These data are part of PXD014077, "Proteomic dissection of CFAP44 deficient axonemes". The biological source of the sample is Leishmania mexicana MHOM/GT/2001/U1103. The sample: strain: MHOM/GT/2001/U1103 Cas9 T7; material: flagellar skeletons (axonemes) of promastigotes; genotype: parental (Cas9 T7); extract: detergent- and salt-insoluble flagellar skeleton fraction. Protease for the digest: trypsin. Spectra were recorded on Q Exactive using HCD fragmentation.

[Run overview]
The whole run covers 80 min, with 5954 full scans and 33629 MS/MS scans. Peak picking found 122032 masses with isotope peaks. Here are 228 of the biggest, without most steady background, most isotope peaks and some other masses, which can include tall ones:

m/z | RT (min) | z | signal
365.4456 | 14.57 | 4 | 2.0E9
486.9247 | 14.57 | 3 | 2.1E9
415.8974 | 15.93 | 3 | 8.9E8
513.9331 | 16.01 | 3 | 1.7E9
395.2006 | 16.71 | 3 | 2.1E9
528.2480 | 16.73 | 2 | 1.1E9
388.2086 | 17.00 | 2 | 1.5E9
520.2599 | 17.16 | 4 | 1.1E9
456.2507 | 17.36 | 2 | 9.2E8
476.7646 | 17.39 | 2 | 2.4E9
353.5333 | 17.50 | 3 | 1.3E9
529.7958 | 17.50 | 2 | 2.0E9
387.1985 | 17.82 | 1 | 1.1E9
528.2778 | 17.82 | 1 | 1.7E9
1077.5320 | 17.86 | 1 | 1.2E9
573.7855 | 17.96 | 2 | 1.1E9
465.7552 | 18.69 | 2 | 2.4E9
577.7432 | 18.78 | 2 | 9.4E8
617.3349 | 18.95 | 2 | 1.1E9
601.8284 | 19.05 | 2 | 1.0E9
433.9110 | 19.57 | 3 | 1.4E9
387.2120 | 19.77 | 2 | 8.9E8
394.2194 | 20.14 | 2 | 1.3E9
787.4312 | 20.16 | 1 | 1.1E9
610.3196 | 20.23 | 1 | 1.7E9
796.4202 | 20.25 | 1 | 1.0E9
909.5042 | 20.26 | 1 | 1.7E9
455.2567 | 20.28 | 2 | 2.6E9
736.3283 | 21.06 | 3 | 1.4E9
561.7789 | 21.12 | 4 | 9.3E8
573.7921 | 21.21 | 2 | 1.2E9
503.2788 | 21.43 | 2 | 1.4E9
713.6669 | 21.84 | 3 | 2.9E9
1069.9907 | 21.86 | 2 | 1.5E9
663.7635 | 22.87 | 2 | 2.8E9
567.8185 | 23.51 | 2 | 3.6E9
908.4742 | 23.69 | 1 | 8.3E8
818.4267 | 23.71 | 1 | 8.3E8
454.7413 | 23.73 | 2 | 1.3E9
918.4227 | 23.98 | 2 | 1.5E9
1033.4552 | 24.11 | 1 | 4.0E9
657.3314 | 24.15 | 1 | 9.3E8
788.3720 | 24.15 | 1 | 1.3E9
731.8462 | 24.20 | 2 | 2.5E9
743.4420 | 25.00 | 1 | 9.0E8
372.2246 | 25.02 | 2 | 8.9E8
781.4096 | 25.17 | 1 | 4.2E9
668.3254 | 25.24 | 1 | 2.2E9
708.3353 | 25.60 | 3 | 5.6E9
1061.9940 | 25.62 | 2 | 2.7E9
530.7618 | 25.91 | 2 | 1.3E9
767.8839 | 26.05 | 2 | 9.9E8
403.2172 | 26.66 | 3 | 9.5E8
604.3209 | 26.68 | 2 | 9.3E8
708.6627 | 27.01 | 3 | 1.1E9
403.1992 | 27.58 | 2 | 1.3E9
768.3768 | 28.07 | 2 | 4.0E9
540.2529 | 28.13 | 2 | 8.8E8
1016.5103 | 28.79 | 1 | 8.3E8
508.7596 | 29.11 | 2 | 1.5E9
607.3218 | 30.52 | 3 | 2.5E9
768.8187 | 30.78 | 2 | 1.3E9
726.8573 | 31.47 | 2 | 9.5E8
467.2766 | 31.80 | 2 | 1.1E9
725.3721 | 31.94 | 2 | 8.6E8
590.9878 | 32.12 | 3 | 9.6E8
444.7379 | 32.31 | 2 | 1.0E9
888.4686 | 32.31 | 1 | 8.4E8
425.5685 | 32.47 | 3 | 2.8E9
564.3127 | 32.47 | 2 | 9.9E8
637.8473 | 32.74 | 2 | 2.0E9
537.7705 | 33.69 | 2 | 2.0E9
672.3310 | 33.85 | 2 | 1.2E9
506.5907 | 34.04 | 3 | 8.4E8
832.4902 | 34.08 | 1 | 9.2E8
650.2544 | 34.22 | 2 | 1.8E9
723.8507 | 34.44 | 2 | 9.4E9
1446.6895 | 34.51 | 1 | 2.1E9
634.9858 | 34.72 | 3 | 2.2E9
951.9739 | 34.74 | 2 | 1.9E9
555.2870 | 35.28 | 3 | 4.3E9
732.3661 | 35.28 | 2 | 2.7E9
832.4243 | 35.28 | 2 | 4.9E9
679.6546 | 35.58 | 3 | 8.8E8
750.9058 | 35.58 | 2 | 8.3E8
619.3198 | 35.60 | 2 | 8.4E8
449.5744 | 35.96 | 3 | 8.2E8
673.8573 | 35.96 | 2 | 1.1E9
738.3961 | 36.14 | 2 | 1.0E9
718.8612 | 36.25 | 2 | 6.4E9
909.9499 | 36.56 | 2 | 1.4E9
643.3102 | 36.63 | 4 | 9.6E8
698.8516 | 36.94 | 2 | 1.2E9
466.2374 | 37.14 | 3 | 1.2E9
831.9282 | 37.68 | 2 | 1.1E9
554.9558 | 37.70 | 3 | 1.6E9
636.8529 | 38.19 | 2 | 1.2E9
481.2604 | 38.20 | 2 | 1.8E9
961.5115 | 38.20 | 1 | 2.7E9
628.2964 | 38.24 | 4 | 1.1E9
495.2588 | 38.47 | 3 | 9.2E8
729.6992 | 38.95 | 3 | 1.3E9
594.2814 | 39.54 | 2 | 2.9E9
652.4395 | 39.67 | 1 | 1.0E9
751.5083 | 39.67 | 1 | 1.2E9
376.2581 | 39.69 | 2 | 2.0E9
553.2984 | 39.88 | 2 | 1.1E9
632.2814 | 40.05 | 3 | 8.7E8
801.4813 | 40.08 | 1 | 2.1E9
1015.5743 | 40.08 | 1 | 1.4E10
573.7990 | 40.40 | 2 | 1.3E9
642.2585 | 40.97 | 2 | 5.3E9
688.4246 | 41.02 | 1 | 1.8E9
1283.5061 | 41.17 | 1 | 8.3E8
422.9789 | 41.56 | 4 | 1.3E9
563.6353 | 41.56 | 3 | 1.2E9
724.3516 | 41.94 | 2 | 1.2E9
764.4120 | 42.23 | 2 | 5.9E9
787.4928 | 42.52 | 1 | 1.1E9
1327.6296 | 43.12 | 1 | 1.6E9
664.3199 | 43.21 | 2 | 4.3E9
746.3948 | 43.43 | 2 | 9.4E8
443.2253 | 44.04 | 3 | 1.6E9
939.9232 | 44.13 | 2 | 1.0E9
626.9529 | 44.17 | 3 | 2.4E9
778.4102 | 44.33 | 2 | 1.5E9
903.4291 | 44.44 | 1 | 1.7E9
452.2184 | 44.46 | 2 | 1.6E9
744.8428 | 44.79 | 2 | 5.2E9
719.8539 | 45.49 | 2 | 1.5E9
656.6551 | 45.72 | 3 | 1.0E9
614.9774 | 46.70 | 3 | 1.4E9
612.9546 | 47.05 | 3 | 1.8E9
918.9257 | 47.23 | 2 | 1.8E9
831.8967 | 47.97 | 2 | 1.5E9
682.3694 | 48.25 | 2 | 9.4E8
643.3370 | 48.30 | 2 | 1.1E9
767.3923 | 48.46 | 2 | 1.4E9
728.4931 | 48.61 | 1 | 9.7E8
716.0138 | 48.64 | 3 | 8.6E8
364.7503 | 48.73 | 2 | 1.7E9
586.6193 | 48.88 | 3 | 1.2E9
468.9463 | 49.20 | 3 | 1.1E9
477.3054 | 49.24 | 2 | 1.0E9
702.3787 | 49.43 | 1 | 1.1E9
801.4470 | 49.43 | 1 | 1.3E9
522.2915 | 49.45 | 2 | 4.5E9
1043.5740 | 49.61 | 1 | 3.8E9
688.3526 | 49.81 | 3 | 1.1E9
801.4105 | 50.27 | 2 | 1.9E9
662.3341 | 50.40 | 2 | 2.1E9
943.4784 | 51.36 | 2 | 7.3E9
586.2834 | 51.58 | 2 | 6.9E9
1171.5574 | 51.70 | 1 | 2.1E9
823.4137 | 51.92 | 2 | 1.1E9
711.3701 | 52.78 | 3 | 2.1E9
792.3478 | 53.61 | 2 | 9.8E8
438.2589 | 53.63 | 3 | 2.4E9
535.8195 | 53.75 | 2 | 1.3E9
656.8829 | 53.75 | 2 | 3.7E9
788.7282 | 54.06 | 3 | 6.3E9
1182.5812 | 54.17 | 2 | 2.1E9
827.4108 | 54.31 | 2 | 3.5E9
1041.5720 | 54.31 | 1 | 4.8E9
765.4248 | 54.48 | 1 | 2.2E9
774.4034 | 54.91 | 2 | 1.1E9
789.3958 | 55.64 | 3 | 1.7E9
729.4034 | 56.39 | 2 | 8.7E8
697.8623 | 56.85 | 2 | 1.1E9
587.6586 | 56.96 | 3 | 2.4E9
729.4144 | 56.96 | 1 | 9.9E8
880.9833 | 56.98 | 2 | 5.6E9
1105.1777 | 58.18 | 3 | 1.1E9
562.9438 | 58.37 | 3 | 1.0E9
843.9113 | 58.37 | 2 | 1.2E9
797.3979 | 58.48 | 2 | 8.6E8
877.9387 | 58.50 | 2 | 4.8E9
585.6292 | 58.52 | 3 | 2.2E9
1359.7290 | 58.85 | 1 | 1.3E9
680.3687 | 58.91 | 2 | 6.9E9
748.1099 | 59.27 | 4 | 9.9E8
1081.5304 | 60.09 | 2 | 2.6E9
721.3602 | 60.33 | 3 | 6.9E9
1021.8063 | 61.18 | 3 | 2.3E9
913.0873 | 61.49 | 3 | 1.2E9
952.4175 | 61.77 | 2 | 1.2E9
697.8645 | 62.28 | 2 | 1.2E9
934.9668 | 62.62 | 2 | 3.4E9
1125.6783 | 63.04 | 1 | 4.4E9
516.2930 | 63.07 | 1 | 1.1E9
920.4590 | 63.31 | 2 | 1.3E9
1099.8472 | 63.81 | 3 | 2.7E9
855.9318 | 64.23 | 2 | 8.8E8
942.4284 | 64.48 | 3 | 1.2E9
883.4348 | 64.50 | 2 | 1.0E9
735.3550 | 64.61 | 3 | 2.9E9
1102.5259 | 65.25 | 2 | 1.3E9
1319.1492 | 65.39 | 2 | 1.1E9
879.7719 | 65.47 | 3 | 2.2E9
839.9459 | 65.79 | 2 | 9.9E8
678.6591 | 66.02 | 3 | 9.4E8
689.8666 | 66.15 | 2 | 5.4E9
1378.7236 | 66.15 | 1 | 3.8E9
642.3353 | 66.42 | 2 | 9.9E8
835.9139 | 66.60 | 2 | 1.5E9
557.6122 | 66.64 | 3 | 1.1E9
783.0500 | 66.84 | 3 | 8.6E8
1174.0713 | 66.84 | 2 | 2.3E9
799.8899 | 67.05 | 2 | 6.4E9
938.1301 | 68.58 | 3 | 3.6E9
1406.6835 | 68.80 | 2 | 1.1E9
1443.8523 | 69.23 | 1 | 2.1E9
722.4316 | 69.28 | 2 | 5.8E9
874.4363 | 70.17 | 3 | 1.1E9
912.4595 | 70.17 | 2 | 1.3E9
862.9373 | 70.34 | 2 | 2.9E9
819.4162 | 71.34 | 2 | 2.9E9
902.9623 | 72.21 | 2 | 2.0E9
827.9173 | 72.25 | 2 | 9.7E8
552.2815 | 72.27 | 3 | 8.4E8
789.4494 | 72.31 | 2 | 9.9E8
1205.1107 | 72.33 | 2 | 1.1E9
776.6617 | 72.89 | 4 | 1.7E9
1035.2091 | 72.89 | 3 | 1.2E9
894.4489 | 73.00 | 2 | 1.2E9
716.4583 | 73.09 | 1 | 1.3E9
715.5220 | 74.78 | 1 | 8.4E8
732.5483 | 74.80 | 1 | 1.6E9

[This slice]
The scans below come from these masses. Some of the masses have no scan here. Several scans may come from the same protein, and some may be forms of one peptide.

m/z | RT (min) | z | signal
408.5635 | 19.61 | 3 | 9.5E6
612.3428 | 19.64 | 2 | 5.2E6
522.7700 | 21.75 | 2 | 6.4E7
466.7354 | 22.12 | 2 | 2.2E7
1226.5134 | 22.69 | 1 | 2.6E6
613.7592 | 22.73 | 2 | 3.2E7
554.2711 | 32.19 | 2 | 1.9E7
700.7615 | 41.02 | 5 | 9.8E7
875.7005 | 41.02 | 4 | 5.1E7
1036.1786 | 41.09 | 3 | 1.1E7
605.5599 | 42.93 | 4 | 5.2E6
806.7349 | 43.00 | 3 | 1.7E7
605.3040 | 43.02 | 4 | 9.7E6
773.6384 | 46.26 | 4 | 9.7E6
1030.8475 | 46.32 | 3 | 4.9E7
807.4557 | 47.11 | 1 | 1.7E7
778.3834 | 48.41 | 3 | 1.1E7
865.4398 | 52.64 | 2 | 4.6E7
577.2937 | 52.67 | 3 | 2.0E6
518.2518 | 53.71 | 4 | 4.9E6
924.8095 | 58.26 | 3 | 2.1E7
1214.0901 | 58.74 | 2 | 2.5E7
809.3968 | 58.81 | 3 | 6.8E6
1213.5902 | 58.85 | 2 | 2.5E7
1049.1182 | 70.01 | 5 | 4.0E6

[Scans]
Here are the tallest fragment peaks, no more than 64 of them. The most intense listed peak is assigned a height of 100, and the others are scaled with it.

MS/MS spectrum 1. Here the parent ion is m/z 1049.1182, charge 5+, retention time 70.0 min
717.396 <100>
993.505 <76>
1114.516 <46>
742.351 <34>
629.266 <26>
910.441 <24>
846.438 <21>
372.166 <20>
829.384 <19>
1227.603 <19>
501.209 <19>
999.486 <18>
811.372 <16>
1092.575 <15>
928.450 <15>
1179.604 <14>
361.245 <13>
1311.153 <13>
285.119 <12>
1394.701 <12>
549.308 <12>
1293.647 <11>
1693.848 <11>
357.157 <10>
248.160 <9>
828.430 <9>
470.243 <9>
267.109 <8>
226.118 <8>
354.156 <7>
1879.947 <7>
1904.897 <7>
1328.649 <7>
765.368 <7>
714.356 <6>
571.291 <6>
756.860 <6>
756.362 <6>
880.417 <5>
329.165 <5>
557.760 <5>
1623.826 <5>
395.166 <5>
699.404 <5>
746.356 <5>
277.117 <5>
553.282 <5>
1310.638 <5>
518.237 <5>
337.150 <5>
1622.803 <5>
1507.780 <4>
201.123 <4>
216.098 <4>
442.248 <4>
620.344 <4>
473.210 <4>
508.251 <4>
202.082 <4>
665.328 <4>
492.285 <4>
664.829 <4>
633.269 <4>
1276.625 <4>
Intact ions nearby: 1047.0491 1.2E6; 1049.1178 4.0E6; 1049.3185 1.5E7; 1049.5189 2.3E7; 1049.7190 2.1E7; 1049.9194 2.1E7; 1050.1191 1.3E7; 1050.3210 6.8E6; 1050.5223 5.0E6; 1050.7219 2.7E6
ID: no confident match

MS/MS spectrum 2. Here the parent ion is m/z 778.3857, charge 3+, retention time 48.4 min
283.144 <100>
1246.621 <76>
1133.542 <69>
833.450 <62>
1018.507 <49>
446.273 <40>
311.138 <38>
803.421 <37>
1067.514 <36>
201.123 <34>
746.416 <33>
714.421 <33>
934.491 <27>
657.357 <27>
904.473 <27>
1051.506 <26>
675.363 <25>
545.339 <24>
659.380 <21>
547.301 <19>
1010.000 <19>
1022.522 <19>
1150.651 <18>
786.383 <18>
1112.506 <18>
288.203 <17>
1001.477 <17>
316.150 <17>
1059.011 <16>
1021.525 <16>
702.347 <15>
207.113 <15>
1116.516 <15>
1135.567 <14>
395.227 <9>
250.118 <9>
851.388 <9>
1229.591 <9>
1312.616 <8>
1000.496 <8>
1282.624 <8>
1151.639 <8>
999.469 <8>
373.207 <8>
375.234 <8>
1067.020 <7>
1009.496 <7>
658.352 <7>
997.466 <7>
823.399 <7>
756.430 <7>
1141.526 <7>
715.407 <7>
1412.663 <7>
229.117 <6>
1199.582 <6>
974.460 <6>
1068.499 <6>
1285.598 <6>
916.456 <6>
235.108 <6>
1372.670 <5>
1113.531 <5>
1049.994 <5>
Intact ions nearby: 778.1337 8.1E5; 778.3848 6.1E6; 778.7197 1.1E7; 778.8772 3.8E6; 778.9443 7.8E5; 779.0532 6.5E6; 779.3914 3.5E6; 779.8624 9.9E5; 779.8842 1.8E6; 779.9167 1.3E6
ID: SLDSTYRVEFNSTSSNVASLR
Estimated confidence: 0.99
Identified fragments:
- 201.123: b2
- 288.203: y2
- 316.150: b3
- 375.234: y3
- 446.273: y4
- 545.339: y5
- 659.380: y6
- 746.416: y7
- 823.399: b7
- 833.450: y8
- 934.491: y9
- 1000.496: y18-18(2+)
- 1009.496: y18(2+)
- 1021.525: y10
- 1022.522: y10+i
- 1051.506: b9
- 1067.020: y19(2+)
- 1135.567: y11
- 1282.624: y12
- 1312.616: b11

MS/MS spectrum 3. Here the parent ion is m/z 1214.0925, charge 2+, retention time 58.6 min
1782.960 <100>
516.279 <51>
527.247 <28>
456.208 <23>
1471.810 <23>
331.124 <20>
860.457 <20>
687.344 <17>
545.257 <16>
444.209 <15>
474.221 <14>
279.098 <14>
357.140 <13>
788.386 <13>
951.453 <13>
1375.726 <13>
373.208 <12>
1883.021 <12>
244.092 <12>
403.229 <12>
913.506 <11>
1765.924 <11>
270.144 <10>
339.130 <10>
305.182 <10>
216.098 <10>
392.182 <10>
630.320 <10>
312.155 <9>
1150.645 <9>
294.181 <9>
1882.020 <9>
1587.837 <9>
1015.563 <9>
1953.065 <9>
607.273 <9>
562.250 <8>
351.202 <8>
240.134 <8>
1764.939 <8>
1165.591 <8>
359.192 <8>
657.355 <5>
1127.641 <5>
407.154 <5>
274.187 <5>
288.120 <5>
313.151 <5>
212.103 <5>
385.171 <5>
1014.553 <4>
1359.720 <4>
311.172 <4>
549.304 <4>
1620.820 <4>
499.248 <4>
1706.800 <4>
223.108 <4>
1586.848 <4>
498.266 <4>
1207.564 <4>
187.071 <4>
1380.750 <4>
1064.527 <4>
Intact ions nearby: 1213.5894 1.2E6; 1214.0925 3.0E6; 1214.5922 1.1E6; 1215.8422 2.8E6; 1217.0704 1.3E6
ID: LSQDYLSDEPITLYTGNPNTGK via the M+1 peak
Estimated confidence: 0.99
Identified fragments:
- 305.182: y3
- 311.172: b3-18
- 312.155: b3-17
- 313.151: int. PNT
- 331.124: int. SQD
- 392.182: int. DYL
- 407.154: int. QDY
- 444.209: b4
- 498.266: y5-18
- 499.248: y5-17
- 516.279: y5
- 607.273: b5
- 630.320: y6
- 687.344: y7
- 788.386: y8
- 951.453: y9
- 1064.527: y10
- 1165.591: y11
- 1375.726: y13

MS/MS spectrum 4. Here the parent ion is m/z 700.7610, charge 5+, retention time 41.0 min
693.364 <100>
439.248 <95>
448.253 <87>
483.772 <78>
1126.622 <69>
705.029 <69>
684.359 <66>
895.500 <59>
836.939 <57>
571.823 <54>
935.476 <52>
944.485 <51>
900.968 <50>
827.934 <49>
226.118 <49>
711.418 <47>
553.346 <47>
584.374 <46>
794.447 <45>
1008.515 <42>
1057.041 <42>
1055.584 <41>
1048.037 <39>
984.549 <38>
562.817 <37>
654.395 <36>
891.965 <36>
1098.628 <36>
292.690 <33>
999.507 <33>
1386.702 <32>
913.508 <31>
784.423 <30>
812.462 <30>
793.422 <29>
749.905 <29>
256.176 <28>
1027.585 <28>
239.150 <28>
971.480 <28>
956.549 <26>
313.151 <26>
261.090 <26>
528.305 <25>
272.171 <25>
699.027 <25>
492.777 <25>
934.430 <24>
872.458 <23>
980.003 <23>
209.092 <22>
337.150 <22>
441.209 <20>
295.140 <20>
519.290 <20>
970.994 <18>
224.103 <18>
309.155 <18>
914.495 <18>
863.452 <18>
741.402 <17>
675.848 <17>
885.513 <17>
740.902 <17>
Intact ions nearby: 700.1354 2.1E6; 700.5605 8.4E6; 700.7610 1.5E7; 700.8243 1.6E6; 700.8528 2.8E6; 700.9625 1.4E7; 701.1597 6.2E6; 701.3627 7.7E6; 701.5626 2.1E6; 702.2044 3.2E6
ID: VRPTVTGTTAAAMEPGASGASSLGADSLTAADRRPR via the M+1 peak
Estimated confidence: 0.99
Identified fragments:
- 226.118: int. PGA
- 239.150: b2-17
- 256.176: b2
- 261.090: int. ME
- 272.171: y2
- 292.690: y4(2+)
- 313.151: int. PGAS
- 441.209: int. PGASGA
- 448.253: b9-18(2+)
- 483.772: b10-18(2+)
- 492.777: b10(2+)
- 519.290: b11-18(2+)
- 553.346: b5
- 562.817: y10-18(2+)
- 571.823: y10(2+)
- 584.374: y4
- 654.395: b6
- 684.359: y13-18(2+)
- 693.364: y13(2+)
- 705.029: y22(3+)
- 711.418: b7
- 740.902: y14-18(2+)
- 741.402: y14-18(2+)+i
- 749.905: y14(2+)
- 784.423: y15-18(2+)
- 793.422: y15(2+)
- 794.447: b8-18
- 812.462: b8
- 827.934: y16-18(2+)
- 836.939: y16(2+)
- 863.452: y17-18(2+)
- 872.458: y17(2+)
- 885.513: a9
- 891.965: y18-18(2+)
- 895.500: b9-18
- 900.968: y18(2+)
- 913.508: b9
- 935.476: y19-18(2+)
- 944.485: y19(2+)
- 956.549: a10
- 970.994: y20-18(2+)
- 980.003: y20(2+)
- 984.549: b10
- 999.507: y21-18(2+)
- 1008.515: y21(2+)
- 1027.585: a11
- 1048.037: y22-18(2+)
- 1055.584: b11
- 1057.041: y22(2+)
- 1098.628: a12
- 1126.622: b12
- 1386.702: b14

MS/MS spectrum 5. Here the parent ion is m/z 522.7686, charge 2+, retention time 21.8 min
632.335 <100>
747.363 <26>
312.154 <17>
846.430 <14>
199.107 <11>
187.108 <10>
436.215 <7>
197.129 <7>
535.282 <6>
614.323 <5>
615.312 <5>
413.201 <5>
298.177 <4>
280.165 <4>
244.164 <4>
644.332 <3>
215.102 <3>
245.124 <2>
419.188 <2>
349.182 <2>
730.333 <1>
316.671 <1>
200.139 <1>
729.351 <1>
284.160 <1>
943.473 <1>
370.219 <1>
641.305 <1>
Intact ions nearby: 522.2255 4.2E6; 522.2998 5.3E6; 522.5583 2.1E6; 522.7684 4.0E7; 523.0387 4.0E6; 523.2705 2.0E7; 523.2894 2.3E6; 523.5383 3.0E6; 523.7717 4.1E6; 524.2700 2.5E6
ID: TPVDPVSSSR
Estimated confidence: 0.99
Identified fragments:
- 187.108: int. VS
- 197.129: int. PV
- 199.107: b2
- 215.102: int. VD
- 245.124: y2-17
- 280.165: b3-18
- 284.160: int. PVS
- 298.177: b3
- 312.154: int. PVD
- 316.671: y6(2+)
- 349.182: y3
- 413.201: b4
- 419.188: y4-17
- 436.215: y4
- 535.282: y5
- 614.323: y6-18
- 615.312: y6-17
- 632.335: y6
- 729.351: y7-18
- 730.333: y7-17
- 747.363: y7
- 846.430: y8

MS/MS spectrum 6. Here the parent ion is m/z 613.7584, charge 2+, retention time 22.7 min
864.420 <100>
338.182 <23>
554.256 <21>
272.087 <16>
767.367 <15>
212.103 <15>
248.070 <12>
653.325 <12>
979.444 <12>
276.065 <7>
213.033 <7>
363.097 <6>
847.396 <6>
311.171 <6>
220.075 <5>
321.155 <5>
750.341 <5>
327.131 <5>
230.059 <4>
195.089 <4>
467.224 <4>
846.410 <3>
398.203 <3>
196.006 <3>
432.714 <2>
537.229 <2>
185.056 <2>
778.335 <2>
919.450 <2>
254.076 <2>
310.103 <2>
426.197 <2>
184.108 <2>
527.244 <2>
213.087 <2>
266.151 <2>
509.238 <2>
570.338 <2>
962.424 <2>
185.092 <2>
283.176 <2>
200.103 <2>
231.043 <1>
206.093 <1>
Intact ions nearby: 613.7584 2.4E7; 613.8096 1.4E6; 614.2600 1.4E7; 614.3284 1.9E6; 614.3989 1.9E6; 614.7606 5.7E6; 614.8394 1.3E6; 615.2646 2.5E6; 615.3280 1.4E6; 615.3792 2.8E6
ID: SC(+57.02)DPNVSEYR
Estimated confidence: 0.99
Identified fragments:
- 184.108: int. PN-28
- 185.092: int. DP-28
- 212.103: int. PN
- 213.087: int. DP
- 220.075: a2
- 230.059: b2-18
- 248.070: b2
- 276.065: int. C(+57.02)D
- 311.171: int. PNV
- 321.155: y2-17
- 327.131: int. DPN
- 338.182: y2
- 363.097: b3
- 398.203: int. PNVS
- 426.197: int. DPNV
- 432.714: y7(2+)
- 467.224: y3
- 527.244: int. PNVSE
- 537.229: y4-17
- 554.256: y4
- 653.325: y5
- 750.341: y6-17
- 767.367: y6
- 846.410: y7-18
- 847.396: y7-17
- 864.420: y7
- 962.424: y8-17
- 979.444: y8

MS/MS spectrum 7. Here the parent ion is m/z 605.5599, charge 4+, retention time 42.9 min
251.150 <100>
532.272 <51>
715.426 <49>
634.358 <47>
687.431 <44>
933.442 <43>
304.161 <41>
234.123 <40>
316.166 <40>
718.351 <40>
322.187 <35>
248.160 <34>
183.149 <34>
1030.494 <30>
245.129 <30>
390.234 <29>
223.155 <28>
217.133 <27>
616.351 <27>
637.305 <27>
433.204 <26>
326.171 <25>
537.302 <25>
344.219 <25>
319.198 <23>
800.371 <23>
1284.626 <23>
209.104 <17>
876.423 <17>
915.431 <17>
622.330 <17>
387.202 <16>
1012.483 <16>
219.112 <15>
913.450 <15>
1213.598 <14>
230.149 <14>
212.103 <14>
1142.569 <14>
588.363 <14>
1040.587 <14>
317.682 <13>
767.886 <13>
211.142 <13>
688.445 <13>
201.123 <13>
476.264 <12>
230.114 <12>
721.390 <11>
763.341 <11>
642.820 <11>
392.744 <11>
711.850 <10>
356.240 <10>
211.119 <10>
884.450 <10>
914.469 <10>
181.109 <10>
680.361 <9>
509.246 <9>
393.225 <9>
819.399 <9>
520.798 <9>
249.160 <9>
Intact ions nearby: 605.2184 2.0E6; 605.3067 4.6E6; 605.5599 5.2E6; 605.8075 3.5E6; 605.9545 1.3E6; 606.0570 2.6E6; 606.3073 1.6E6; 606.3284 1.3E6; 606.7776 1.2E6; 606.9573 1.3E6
ID: ARKPYVPIDTC(+57.02)SPGGTWVEER via the M+1 peak
Estimated confidence: 0.90
Identified fragments:
- 211.119: b2-17
- 212.103: int. PGG
- 304.161: y2
- 326.171: int. PID
- 356.240: b3
- 387.202: int. TWV
- 433.204: y3
- 520.798: b9(2+)
- 532.272: y4
- 588.363: a5
- 616.351: b5
- 642.820: b11-17(2+)
- 687.431: a6
- 715.426: b6
- 718.351: y5
- 819.399: y6
- 876.423: y7
- 915.431: y8-18
- 933.442: y8
- 1012.483: y9-18
- 1030.494: y9
- 1040.587: b9
Probably mixed in: LHAATQLYHRDLDYSPFAATK, 4+, precursor 605.31. Ions: y2 248.160, b2 251.150, y3 319.198, b3 322.187, y4 390.234, b4 393.225, y5 537.302, b6 622.330, y6 634.358, y7 721.390, y8 884.450

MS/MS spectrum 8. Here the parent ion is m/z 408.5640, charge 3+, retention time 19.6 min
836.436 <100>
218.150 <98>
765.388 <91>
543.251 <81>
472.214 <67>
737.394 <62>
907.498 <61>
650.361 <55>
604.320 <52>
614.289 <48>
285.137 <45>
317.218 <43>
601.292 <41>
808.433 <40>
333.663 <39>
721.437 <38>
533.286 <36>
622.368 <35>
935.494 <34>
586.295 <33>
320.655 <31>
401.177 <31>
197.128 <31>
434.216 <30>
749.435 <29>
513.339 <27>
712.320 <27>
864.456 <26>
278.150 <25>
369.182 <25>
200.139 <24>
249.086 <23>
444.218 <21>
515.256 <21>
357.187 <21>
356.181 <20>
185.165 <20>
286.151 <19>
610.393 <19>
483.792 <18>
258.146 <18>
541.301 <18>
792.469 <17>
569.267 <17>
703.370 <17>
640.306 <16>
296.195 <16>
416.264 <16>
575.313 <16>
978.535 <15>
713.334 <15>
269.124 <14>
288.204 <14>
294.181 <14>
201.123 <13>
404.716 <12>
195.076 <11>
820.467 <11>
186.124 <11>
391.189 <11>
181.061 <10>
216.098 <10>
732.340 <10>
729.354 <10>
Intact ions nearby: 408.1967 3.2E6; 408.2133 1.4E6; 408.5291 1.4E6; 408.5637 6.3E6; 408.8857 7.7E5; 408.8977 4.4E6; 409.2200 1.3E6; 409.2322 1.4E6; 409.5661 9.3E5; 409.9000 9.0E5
ID: AADERAPPVVAK
Estimated confidence: 0.99
Identified fragments:
- 200.139: y2-18
- 201.123: y2-17
- 218.150: y2
- 294.181: int. PPV
- 296.195: int. PVV
- 317.218: y3
- 357.187: int. ERA
- 401.177: int. DER
- 472.214: int. ADER
- 483.792: y9(2+)
- 513.339: y5
- 515.256: a5
- 541.301: y10(2+)
- 543.251: b5
- 586.295: a6
- 610.393: y6
- 614.289: b6

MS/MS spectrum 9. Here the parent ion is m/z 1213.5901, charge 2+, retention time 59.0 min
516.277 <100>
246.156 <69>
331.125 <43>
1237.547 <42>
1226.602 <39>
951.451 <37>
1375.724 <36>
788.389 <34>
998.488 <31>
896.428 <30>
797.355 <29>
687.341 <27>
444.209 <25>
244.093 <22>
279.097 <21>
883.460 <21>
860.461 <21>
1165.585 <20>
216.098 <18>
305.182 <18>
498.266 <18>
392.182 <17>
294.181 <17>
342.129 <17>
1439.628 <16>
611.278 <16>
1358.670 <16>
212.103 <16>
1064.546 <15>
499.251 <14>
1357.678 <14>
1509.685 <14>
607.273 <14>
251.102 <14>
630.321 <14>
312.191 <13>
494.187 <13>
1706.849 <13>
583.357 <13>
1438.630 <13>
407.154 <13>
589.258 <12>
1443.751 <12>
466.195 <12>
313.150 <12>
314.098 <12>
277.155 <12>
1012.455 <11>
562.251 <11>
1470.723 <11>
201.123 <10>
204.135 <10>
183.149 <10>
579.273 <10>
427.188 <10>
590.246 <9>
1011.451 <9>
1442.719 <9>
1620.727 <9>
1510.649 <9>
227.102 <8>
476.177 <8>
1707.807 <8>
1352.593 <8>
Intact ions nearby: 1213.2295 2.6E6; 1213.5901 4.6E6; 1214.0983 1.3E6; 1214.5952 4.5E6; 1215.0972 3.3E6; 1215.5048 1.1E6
ID: LSQDYLSDEPITLYTGNPNTGK
Estimated confidence: 0.99
Identified fragments:
- 201.123: b2
- 204.135: y2
- 294.181: int. PIT-18
- 305.182: y3
- 312.191: int. PIT
- 313.150: int. PNT
- 331.125: int. SQD
- 342.129: int. DEP
- 392.182: int. DYL
- 407.154: int. QDY
- 444.209: b4
- 494.187: int. SQDY
- 498.266: y5-18
- 499.251: y5-17
- 516.277: y5
- 589.258: b5-18
- 590.246: b5-17
- 607.273: b5
- 630.321: y6
- 687.341: y7
- 788.389: y8
- 951.451: y9
- 1064.546: y10
- 1165.585: y11
- 1375.724: y13

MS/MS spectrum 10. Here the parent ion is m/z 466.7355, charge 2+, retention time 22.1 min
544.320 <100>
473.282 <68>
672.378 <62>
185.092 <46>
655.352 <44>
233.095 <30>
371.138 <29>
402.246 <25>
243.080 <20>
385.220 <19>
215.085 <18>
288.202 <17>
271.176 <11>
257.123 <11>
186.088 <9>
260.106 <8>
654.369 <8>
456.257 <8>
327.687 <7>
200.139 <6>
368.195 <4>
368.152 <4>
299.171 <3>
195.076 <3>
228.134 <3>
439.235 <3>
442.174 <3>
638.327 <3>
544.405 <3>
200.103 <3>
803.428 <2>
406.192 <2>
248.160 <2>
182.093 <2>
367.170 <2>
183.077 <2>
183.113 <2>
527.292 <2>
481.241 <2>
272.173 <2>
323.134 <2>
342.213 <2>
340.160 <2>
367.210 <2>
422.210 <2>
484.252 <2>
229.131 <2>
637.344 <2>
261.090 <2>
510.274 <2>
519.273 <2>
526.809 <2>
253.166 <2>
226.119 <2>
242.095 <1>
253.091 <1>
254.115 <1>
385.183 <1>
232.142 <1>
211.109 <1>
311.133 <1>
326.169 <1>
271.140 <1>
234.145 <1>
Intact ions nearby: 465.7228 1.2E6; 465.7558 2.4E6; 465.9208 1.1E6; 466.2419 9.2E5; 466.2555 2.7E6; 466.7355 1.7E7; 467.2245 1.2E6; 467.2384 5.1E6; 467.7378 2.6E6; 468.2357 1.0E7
ID: EMQAANLR
Estimated confidence: 0.99
Identified fragments:
- 186.088: int. AN
- 200.103: int. QA
- 200.139: int. NL-28
- 228.134: int. NL
- 233.095: a2
- 243.080: b2-18
- 257.123: int. AAN
- 260.106: int. MQ
- 261.090: b2
- 271.140: int. QAA
- 271.176: y2-17
- 288.202: y2
- 299.171: int. ANL
- 371.138: b3-18
- 385.183: int. QAAN
- 385.220: y3-17
- 402.246: y3
- 442.174: b4-18
- 456.257: y4-17
- 473.282: y4
- 527.292: y5-17
- 544.320: y5
- 655.352: y6-17
- 672.378: y6

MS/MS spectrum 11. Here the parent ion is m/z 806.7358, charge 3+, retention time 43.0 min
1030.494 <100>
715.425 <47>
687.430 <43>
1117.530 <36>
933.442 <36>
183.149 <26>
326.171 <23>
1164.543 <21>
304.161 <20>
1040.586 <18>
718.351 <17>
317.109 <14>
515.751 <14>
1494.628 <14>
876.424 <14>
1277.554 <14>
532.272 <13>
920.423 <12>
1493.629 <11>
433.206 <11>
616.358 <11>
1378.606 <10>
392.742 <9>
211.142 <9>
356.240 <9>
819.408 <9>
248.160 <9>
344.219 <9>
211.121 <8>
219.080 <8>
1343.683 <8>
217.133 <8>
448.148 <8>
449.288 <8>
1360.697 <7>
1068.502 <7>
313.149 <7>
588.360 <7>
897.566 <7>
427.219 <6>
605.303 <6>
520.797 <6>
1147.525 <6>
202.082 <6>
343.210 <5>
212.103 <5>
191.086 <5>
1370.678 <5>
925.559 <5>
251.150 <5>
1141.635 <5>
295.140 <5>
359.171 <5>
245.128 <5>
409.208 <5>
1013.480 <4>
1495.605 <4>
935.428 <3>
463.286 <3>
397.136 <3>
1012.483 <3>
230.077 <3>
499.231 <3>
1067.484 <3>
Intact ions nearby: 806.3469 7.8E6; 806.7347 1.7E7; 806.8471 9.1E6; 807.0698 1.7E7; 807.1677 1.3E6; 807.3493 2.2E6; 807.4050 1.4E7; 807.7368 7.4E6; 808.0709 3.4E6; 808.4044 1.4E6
ID: ARKPYVPIDTC(+57.02)SPGGTWVEER
Estimated confidence: 0.99
Identified fragments:
- 183.149: int. PI-28
- 211.121: b2-17
- 211.142: int. PI
- 212.103: int. PGG
- 304.161: y2
- 313.149: int. PGGT
- 326.171: int. PID
- 356.240: b3
- 427.219: int. PIDT
- 433.206: y3
- 463.286: b8(2+)
- 499.231: int. PGGTW
- 515.751: y9(2+)
- 520.797: b9(2+)
- 532.272: y4
- 588.360: a5
- 616.358: b5
- 687.430: a6
- 715.425: b6
- 718.351: y5
- 876.424: y7
- 897.566: a8
- 925.559: b8
- 933.442: y8
- 1012.483: y9-18
- 1030.494: y9
- 1040.586: b9
- 1117.530: y10
- 1141.635: b10
- 1277.554: y11
- 1370.678: b12-18
- 1378.606: y12
- 1493.629: y13
- 1494.628: y13+i
Probably mixed in: MSNDPFNSNGNWTK, 2+, precursor 806.35. Ions: b2 219.080, y2 248.160, b4 448.148, y5 605.303, y8 920.423, y9 1067.484, y10 1164.543

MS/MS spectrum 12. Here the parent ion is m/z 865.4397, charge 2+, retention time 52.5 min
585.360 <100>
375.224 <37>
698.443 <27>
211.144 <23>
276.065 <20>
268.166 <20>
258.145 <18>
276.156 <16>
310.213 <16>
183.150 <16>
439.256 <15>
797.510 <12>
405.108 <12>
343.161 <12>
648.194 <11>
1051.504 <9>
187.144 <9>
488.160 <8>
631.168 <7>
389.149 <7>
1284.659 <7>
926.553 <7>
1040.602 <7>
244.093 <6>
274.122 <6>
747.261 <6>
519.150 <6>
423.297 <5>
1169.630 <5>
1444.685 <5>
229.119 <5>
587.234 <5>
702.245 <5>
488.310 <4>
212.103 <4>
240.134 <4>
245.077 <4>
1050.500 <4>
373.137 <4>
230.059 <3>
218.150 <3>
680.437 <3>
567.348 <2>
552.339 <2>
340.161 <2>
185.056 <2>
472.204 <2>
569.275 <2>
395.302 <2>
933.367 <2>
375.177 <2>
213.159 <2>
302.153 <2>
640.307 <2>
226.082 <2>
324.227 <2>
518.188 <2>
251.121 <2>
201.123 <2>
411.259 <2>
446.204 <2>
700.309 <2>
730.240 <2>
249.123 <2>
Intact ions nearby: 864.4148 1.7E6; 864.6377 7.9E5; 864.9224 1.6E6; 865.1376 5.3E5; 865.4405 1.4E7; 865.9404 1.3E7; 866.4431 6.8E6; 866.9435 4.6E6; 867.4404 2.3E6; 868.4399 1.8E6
ID: ATIC(+57.02)DENEVLPIVEK
Estimated confidence: 0.99
Identified fragments:
- 183.150: int. LP-28
- 201.123: int. EV-28
- 211.144: int. LP
- 213.159: int. VL
- 226.082: int. EN-18
- 229.119: int. EV
- 244.093: int. EN
- 245.077: int. DE
- 258.145: y2-18
- 268.166: b3-18
- 274.122: int. IC(+57.02)
- 276.065: int. C(+57.02)D
- 276.156: y2
- 310.213: int. VLP
- 324.227: int. LPI
- 343.161: int. NEV
- 373.137: int. ENE
- 375.224: y3
- 389.149: int. IC(+57.02)D
- 405.108: int. C(+57.02)DE
- 423.297: int. VLPI
- 439.256: int. EVLP
- 446.204: b4
- 472.204: int. ENEV
- 488.160: int. DENE
- 488.310: y4
- 518.188: int. IC(+57.02)DE
- 519.150: int. C(+57.02)DEN
- 567.348: y5-18
- 585.360: y5
- 680.437: y6-18
- 698.443: y6
- 797.510: y7
- 926.553: y8
- 933.367: b8
- 1040.602: y9
- 1169.630: y10
- 1284.659: y11
- 1444.685: y12

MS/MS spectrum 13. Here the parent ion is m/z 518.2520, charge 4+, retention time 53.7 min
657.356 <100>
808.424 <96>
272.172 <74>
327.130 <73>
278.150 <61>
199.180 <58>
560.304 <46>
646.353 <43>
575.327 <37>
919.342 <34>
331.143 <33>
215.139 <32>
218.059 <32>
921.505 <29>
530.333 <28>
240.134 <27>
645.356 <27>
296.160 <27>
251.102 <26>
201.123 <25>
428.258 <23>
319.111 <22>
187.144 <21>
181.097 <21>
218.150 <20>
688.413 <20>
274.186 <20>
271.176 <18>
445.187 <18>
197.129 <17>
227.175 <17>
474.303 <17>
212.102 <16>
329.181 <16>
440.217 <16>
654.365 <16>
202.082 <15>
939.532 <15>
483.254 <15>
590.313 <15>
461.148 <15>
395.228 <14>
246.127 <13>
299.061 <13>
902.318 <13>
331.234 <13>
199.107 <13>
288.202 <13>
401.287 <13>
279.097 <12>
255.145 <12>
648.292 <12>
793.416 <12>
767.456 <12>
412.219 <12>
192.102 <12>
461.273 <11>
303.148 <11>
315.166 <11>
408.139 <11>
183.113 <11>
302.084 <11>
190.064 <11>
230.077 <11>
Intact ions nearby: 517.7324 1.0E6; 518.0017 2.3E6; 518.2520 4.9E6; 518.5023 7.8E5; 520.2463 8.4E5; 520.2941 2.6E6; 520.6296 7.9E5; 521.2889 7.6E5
ID: not identified

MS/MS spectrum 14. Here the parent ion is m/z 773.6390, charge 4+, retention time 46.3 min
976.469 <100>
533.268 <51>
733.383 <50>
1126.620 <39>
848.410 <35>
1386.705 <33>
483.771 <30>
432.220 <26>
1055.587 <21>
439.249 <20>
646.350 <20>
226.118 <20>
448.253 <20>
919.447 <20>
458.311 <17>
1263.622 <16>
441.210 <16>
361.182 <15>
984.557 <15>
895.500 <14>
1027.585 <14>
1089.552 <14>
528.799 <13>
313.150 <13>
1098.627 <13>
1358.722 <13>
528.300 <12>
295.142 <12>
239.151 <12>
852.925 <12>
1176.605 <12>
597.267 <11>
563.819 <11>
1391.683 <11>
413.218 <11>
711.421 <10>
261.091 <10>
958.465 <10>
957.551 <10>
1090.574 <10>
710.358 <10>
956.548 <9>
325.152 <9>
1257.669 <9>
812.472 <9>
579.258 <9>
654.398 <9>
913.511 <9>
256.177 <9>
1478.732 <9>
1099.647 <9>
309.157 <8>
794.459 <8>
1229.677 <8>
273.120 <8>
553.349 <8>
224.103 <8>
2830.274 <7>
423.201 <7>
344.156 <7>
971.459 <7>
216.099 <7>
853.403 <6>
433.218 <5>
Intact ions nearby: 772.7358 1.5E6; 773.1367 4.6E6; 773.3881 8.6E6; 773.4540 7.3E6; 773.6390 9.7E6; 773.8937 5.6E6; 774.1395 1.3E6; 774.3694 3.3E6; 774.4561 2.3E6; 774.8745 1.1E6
ID: VRPTVTGTTAAAMEPGASGASSLGADSLTAADR via the M+2 peak
Estimated confidence: 0.99
Identified fragments:
- 216.099: int. GAS
- 226.118: int. PGA
- 239.151: b2-17
- 256.177: b2
- 261.091: int. ME
- 273.120: y2-17
- 313.150: int. PGAS
- 344.156: y3-17
- 361.182: y3
- 432.220: y4
- 441.210: int. PGASGA
- 448.253: b9-18(2+)
- 483.771: b10-18(2+)
- 528.300: b11(2+)
- 528.799: b11(2+)+i
- 533.268: y5
- 553.349: b5
- 563.819: b12(2+)
- 646.350: y6
- 654.398: b6
- 711.421: b7
- 733.383: y7
- 794.459: b8-18
- 812.472: b8
- 848.410: y8
- 895.500: b9-18
- 913.511: b9
- 919.447: y9
- 958.465: y10-18
- 976.469: y10
- 984.557: b10
- 1027.585: a11
- 1055.587: b11
- 1089.552: y11
- 1098.627: a12
- 1126.620: b12
- 1176.605: y12
- 1229.677: a13
- 1257.669: b13
- 1263.622: y13
- 1358.722: a14
- 1386.705: b14
- 1391.683: y15
- 1478.732: y16

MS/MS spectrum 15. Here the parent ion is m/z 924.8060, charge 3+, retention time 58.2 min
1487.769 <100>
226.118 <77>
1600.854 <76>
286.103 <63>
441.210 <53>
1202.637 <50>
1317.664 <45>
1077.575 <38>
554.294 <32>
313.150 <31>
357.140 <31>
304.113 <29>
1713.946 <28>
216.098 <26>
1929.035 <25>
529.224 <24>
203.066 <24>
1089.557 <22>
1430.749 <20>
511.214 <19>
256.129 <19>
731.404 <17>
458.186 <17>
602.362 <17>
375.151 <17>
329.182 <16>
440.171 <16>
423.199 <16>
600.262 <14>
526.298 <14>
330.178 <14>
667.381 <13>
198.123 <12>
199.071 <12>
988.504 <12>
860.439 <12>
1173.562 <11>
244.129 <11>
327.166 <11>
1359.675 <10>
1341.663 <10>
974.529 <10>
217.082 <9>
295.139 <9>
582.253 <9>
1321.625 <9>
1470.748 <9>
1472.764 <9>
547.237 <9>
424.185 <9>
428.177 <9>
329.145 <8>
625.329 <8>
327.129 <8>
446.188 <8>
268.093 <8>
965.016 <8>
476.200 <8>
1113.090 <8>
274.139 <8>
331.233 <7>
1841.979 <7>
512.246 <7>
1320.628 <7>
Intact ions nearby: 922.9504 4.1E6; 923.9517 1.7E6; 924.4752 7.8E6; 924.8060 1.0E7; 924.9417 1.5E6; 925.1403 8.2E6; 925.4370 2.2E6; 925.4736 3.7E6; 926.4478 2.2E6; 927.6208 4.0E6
ID: SDTATAAPQSQILGLDLTQEERDAIK via the M+1 peak
Estimated confidence: 0.99
Identified fragments:
- 198.123: int. PQ-28
- 199.071: int. DT-18
- 203.066: b2
- 216.098: int. QS
- 217.082: int. DT
- 226.118: int. PQ
- 244.129: int. ATA
- 256.129: int. TAT-18
- 274.139: int. TAT
- 286.103: b3-18
- 295.139: int. PQS-18
- 304.113: b3
- 313.150: int. PQS
- 329.182: int. SQI
- 331.233: y3
- 357.140: b4-18
- 375.151: b4
- 441.210: int. PQSQ
- 458.186: b5-18
- 476.200: b5
- 529.224: b6-18
- 547.237: b6
- 554.294: int. PQSQI
- 600.262: b7-18
- 602.362: y5
- 667.381: int. PQSQIL
- 731.404: y6
- 860.439: y7
- 965.016: y17(2+)
- 988.504: y8
- 1077.575: y19(2+)
- 1089.557: y9
- 1113.090: y20(2+)
- 1202.637: y10
- 1317.664: y11
- 1341.663: b14
- 1430.749: y12
- 1470.748: y13-17
- 1487.769: y13
- 1600.854: y14
- 1713.946: y15
- 1841.979: y16
- 1929.035: y17

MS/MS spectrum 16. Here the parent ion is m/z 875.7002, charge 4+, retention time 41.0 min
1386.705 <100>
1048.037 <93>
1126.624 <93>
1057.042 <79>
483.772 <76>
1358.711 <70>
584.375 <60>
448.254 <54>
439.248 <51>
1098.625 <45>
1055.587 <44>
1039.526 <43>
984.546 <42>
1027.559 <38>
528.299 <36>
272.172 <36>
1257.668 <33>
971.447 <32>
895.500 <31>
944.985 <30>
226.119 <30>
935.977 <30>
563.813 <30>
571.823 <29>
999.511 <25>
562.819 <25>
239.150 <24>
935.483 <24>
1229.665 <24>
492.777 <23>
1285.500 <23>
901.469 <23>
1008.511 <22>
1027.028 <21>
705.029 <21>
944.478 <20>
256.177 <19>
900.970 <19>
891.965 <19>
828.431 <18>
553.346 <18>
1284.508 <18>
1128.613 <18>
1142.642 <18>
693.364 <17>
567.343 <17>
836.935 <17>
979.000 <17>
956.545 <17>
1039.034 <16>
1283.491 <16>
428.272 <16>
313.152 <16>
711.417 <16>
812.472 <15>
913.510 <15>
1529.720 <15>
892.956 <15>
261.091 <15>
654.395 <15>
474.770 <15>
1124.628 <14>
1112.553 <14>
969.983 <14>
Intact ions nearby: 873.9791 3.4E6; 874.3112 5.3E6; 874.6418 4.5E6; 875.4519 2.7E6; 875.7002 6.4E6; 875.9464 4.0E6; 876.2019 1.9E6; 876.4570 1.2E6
ID: VRPTVTGTTAAAMEPGASGASSLGADSLTAADRRPR via the M+1 peak
Estimated confidence: 0.99
Identified fragments:
- 226.119: int. PGA
- 239.150: b2-17
- 256.177: b2
- 261.091: int. ME
- 272.172: y2
- 313.152: int. PGAS
- 428.272: y3
- 448.254: b9-18(2+)
- 483.772: b10-18(2+)
- 492.777: b10(2+)
- 528.299: b11(2+)
- 553.346: b5
- 562.819: y10-18(2+)
- 563.813: b12(2+)
- 567.343: y4-17
- 571.823: y10(2+)
- 584.375: y4
- 654.395: b6
- 693.364: y13(2+)
- 705.029: y22(3+)
- 711.417: b7
- 812.472: b8
- 828.431: y16-17(2+)
- 836.935: y16(2+)
- 891.965: y18-18(2+)
- 895.500: b9-18
- 900.970: y18(2+)
- 901.469: y18(2+)+i
- 913.510: b9
- 935.483: y19-18(2+)
- 935.977: y19-17(2+)
- 944.478: y19(2+)
- 944.985: y19(2+)+i
- 984.546: b10
- 999.511: y21-18(2+)
- 1008.511: y21(2+)
- 1048.037: y22-18(2+)
- 1055.587: b11
- 1057.042: y22(2+)
- 1098.625: a12
- 1112.553: b25-18(2+)
- 1124.628: y10-18
- 1126.624: b12
- 1142.642: y10
- 1229.665: a13
- 1257.668: b13
- 1358.711: a14
- 1386.705: b14

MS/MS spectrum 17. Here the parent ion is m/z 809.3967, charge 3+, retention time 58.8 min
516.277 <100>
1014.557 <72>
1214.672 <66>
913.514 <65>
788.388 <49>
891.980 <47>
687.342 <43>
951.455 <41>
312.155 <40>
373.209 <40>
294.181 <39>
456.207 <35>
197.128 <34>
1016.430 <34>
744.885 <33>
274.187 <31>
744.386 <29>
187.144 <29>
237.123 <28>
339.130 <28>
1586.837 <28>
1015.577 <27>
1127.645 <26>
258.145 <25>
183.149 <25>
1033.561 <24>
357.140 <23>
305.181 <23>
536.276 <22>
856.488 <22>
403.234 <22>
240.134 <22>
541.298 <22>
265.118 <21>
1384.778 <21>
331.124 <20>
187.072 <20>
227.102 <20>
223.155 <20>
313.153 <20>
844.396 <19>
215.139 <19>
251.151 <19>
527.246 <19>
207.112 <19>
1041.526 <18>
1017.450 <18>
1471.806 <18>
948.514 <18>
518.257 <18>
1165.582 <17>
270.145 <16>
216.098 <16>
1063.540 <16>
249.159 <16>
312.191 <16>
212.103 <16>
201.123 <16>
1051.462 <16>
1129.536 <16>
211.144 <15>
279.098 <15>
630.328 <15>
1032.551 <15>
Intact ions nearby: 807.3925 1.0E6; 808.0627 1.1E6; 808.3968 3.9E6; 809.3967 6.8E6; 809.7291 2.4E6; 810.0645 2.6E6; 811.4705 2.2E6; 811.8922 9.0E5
Same neutral mass as scan 9, in a different charge state and at about the same time. Recurring here: that scan's b2, y3, y5, y6, y7, y8, y9 and y11.
ID: LSQDYLSDEPITLYTGNPNTGK
Estimated confidence: 0.90
Identified fragments:
- 201.123: b2
- 294.181: int. PIT-18
- 305.181: y3
- 312.155: b3-17
- 312.191: int. PIT
- 313.153: int. PNT
- 331.124: int. SQD
- 516.277: y5
- 630.328: y6
- 687.342: y7
- 788.388: y8
- 951.455: y9
- 1051.462: b9
- 1165.582: y11

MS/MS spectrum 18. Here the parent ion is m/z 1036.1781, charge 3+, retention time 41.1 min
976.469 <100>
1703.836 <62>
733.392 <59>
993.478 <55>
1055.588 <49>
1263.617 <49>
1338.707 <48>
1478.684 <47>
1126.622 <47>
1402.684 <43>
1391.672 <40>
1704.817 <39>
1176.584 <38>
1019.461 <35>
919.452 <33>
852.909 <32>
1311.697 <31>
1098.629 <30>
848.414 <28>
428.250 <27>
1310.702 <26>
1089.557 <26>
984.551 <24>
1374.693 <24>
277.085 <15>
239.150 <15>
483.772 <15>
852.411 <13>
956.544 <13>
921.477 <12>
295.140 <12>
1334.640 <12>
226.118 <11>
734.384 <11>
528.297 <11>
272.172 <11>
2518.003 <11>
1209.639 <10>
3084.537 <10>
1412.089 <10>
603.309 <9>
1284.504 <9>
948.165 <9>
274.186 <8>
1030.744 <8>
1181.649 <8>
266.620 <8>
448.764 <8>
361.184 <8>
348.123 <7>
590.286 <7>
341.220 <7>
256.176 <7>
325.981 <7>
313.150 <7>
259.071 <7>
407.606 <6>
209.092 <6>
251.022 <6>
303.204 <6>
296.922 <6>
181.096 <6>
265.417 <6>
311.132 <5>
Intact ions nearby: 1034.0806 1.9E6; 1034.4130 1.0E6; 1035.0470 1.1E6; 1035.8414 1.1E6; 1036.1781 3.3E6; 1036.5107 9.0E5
ID: VRPTVTGTTAAAM(+15.99)EPGASGASSLGADSLTAADR via the M+1 peak
Estimated confidence: 0.99
Identified fragments:
- 181.096: y3(2+)
- 226.118: int. PGA
- 239.150: b2-17
- 256.176: b2
- 277.085: int. M(+15.99)E
- 313.150: int. PGAS
- 348.123: int. AM(+15.99)E
- 361.184: y3
- 483.772: b10-18(2+)
- 528.297: b11(2+)
- 733.392: y7
- 848.414: y8
- 852.411: y19(2+)
- 852.909: y19(2+)+i
- 919.452: y9
- 976.469: y10
- 984.551: b10
- 1055.588: b11
- 1089.557: y11
- 1098.629: a12
- 1126.622: b12
- 1176.584: y12
- 1263.617: y13
- 1334.640: y14
- 1338.707: b14-64
- 1391.672: y15
- 1402.684: b14
- 1478.684: y16
- 1703.836: y19

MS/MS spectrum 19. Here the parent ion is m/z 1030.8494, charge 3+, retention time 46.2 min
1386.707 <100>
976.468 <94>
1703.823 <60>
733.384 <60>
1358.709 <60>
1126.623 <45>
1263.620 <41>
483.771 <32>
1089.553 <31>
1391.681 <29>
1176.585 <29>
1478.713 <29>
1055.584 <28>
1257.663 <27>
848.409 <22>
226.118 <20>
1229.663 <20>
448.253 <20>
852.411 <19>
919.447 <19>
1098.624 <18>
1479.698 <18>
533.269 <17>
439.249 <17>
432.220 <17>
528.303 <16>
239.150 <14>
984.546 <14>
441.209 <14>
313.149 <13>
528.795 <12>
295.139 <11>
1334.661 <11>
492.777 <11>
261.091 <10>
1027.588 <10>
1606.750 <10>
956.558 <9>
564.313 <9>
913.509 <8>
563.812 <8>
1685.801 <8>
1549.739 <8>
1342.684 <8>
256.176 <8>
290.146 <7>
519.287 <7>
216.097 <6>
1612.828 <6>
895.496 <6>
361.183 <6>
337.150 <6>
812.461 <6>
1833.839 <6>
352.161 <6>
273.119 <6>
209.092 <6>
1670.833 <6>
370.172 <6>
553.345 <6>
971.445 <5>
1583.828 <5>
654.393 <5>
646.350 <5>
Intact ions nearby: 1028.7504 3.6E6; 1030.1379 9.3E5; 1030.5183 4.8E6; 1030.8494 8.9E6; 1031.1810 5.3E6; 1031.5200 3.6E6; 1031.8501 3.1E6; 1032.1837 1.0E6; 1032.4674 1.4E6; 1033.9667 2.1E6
ID: VRPTVTGTTAAAMEPGASGASSLGADSLTAADR via the M+1 peak
Estimated confidence: 0.99
Identified fragments:
- 216.097: int. GAS
- 226.118: int. PGA
- 239.150: b2-17
- 256.176: b2
- 261.091: int. ME
- 273.119: y2-17
- 290.146: y2
- 313.149: int. PGAS
- 361.183: y3
- 370.172: int. PGASG
- 432.220: y4
- 441.209: int. PGASGA
- 448.253: b9-18(2+)
- 483.771: b10-18(2+)
- 492.777: b10(2+)
- 519.287: b11-18(2+)
- 533.269: y5
- 553.345: b5
- 563.812: b12(2+)
- 564.313: b12(2+)+i
- 646.350: y6
- 654.393: b6
- 733.384: y7
- 812.461: b8
- 848.409: y8
- 852.411: y19(2+)
- 895.496: b9-18
- 913.509: b9
- 919.447: y9
- 956.558: a10
- 976.468: y10
- 984.546: b10
- 1027.588: a11
- 1055.584: b11
- 1089.553: y11
- 1098.624: a12
- 1126.623: b12
- 1176.585: y12
- 1229.663: a13
- 1257.663: b13
- 1263.620: y13
- 1334.661: y14
- 1358.709: a14
- 1386.707: b14
- 1391.681: y15
- 1478.713: y16
- 1549.739: y17
- 1606.750: y18
- 1685.801: y19-18
- 1703.823: y19

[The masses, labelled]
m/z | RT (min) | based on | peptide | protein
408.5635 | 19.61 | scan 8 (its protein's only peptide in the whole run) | AADERAPPVVAK | CLN3 protein (E9AVI5) (rests on one peptide)
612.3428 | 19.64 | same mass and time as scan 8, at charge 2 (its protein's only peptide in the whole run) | AADERAPPVVAK | CLN3 protein (E9AVI5) (rests on one peptide)
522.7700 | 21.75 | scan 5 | TPVDPVSSSR | Uncharacterized protein (E9AK63)
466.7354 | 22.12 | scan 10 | EMQAANLR | Uncharacterized protein (E9AK63)
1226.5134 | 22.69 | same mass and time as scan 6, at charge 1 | SC(+57.02)DPNVSEYR | Uncharacterized protein (E9AK63)
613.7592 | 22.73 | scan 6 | SC(+57.02)DPNVSEYR | Uncharacterized protein (E9AK63)
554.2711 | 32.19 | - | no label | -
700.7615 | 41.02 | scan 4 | VRPTVTGTTAAAMEPGASGASSLGADSLTAADRRPR via the M+1 peak | Uncharacterized protein (E9AK63)
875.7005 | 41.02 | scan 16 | VRPTVTGTTAAAMEPGASGASSLGADSLTAADRRPR via the M+1 peak | Uncharacterized protein (E9AK63)
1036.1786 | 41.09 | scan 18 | VRPTVTGTTAAAM(+15.99)EPGASGASSLGADSLTAADR via the M+1 peak | Uncharacterized protein (E9AK63)
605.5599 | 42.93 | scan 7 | ARKPYVPIDTC(+57.02)SPGGTWVEER via the M+1 peak | Uncharacterized protein (E9AK63)
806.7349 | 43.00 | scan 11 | ARKPYVPIDTC(+57.02)SPGGTWVEER | Uncharacterized protein (E9AK63)
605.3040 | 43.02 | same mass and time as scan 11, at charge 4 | ARKPYVPIDTC(+57.02)SPGGTWVEER | Uncharacterized protein (E9AK63)
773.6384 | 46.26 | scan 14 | VRPTVTGTTAAAMEPGASGASSLGADSLTAADR via the M+2 peak | Uncharacterized protein (E9AK63)
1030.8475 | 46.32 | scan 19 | VRPTVTGTTAAAMEPGASGASSLGADSLTAADR via the M+1 peak | Uncharacterized protein (E9AK63)
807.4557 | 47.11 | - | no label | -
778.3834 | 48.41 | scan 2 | SLDSTYRVEFNSTSSNVASLR | Uncharacterized protein (E9AK63)
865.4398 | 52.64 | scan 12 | ATIC(+57.02)DENEVLPIVEK | Uncharacterized protein (E9AK63)
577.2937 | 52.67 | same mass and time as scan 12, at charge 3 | ATIC(+57.02)DENEVLPIVEK | Uncharacterized protein (E9AK63)
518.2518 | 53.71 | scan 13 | no label | -
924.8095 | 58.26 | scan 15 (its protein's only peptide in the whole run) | SDTATAAPQSQILGLDLTQEERDAIK via the M+1 peak | CLN3 protein (E9AVI5) (rests on one peptide)
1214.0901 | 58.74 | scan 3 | LSQDYLSDEPITLYTGNPNTGK via the M+1 peak | Uncharacterized protein (E9AK63)
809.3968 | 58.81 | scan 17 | LSQDYLSDEPITLYTGNPNTGK | Uncharacterized protein (E9AK63)
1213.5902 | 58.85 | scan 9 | LSQDYLSDEPITLYTGNPNTGK | Uncharacterized protein (E9AK63)
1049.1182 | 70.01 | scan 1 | no label | -

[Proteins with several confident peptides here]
- Scans 2, 3, 4, 5, 6, 7, 9, 10, 11, 12, 14, 16, 17, 18 and 19: 9 peptides of Uncharacterized protein (LMXM_04_0800, E9AK63). These scans cover residues 8-28, 33-68, 161-181, 202-209, 228-274 and 282-291 of its 305 residues.
- Scans 8 and 15: 2 peptides of CLN3 protein (LMXM_22_0010, E9AVI5). These scans cover residues 540-551 and 567-592 of its 642 residues.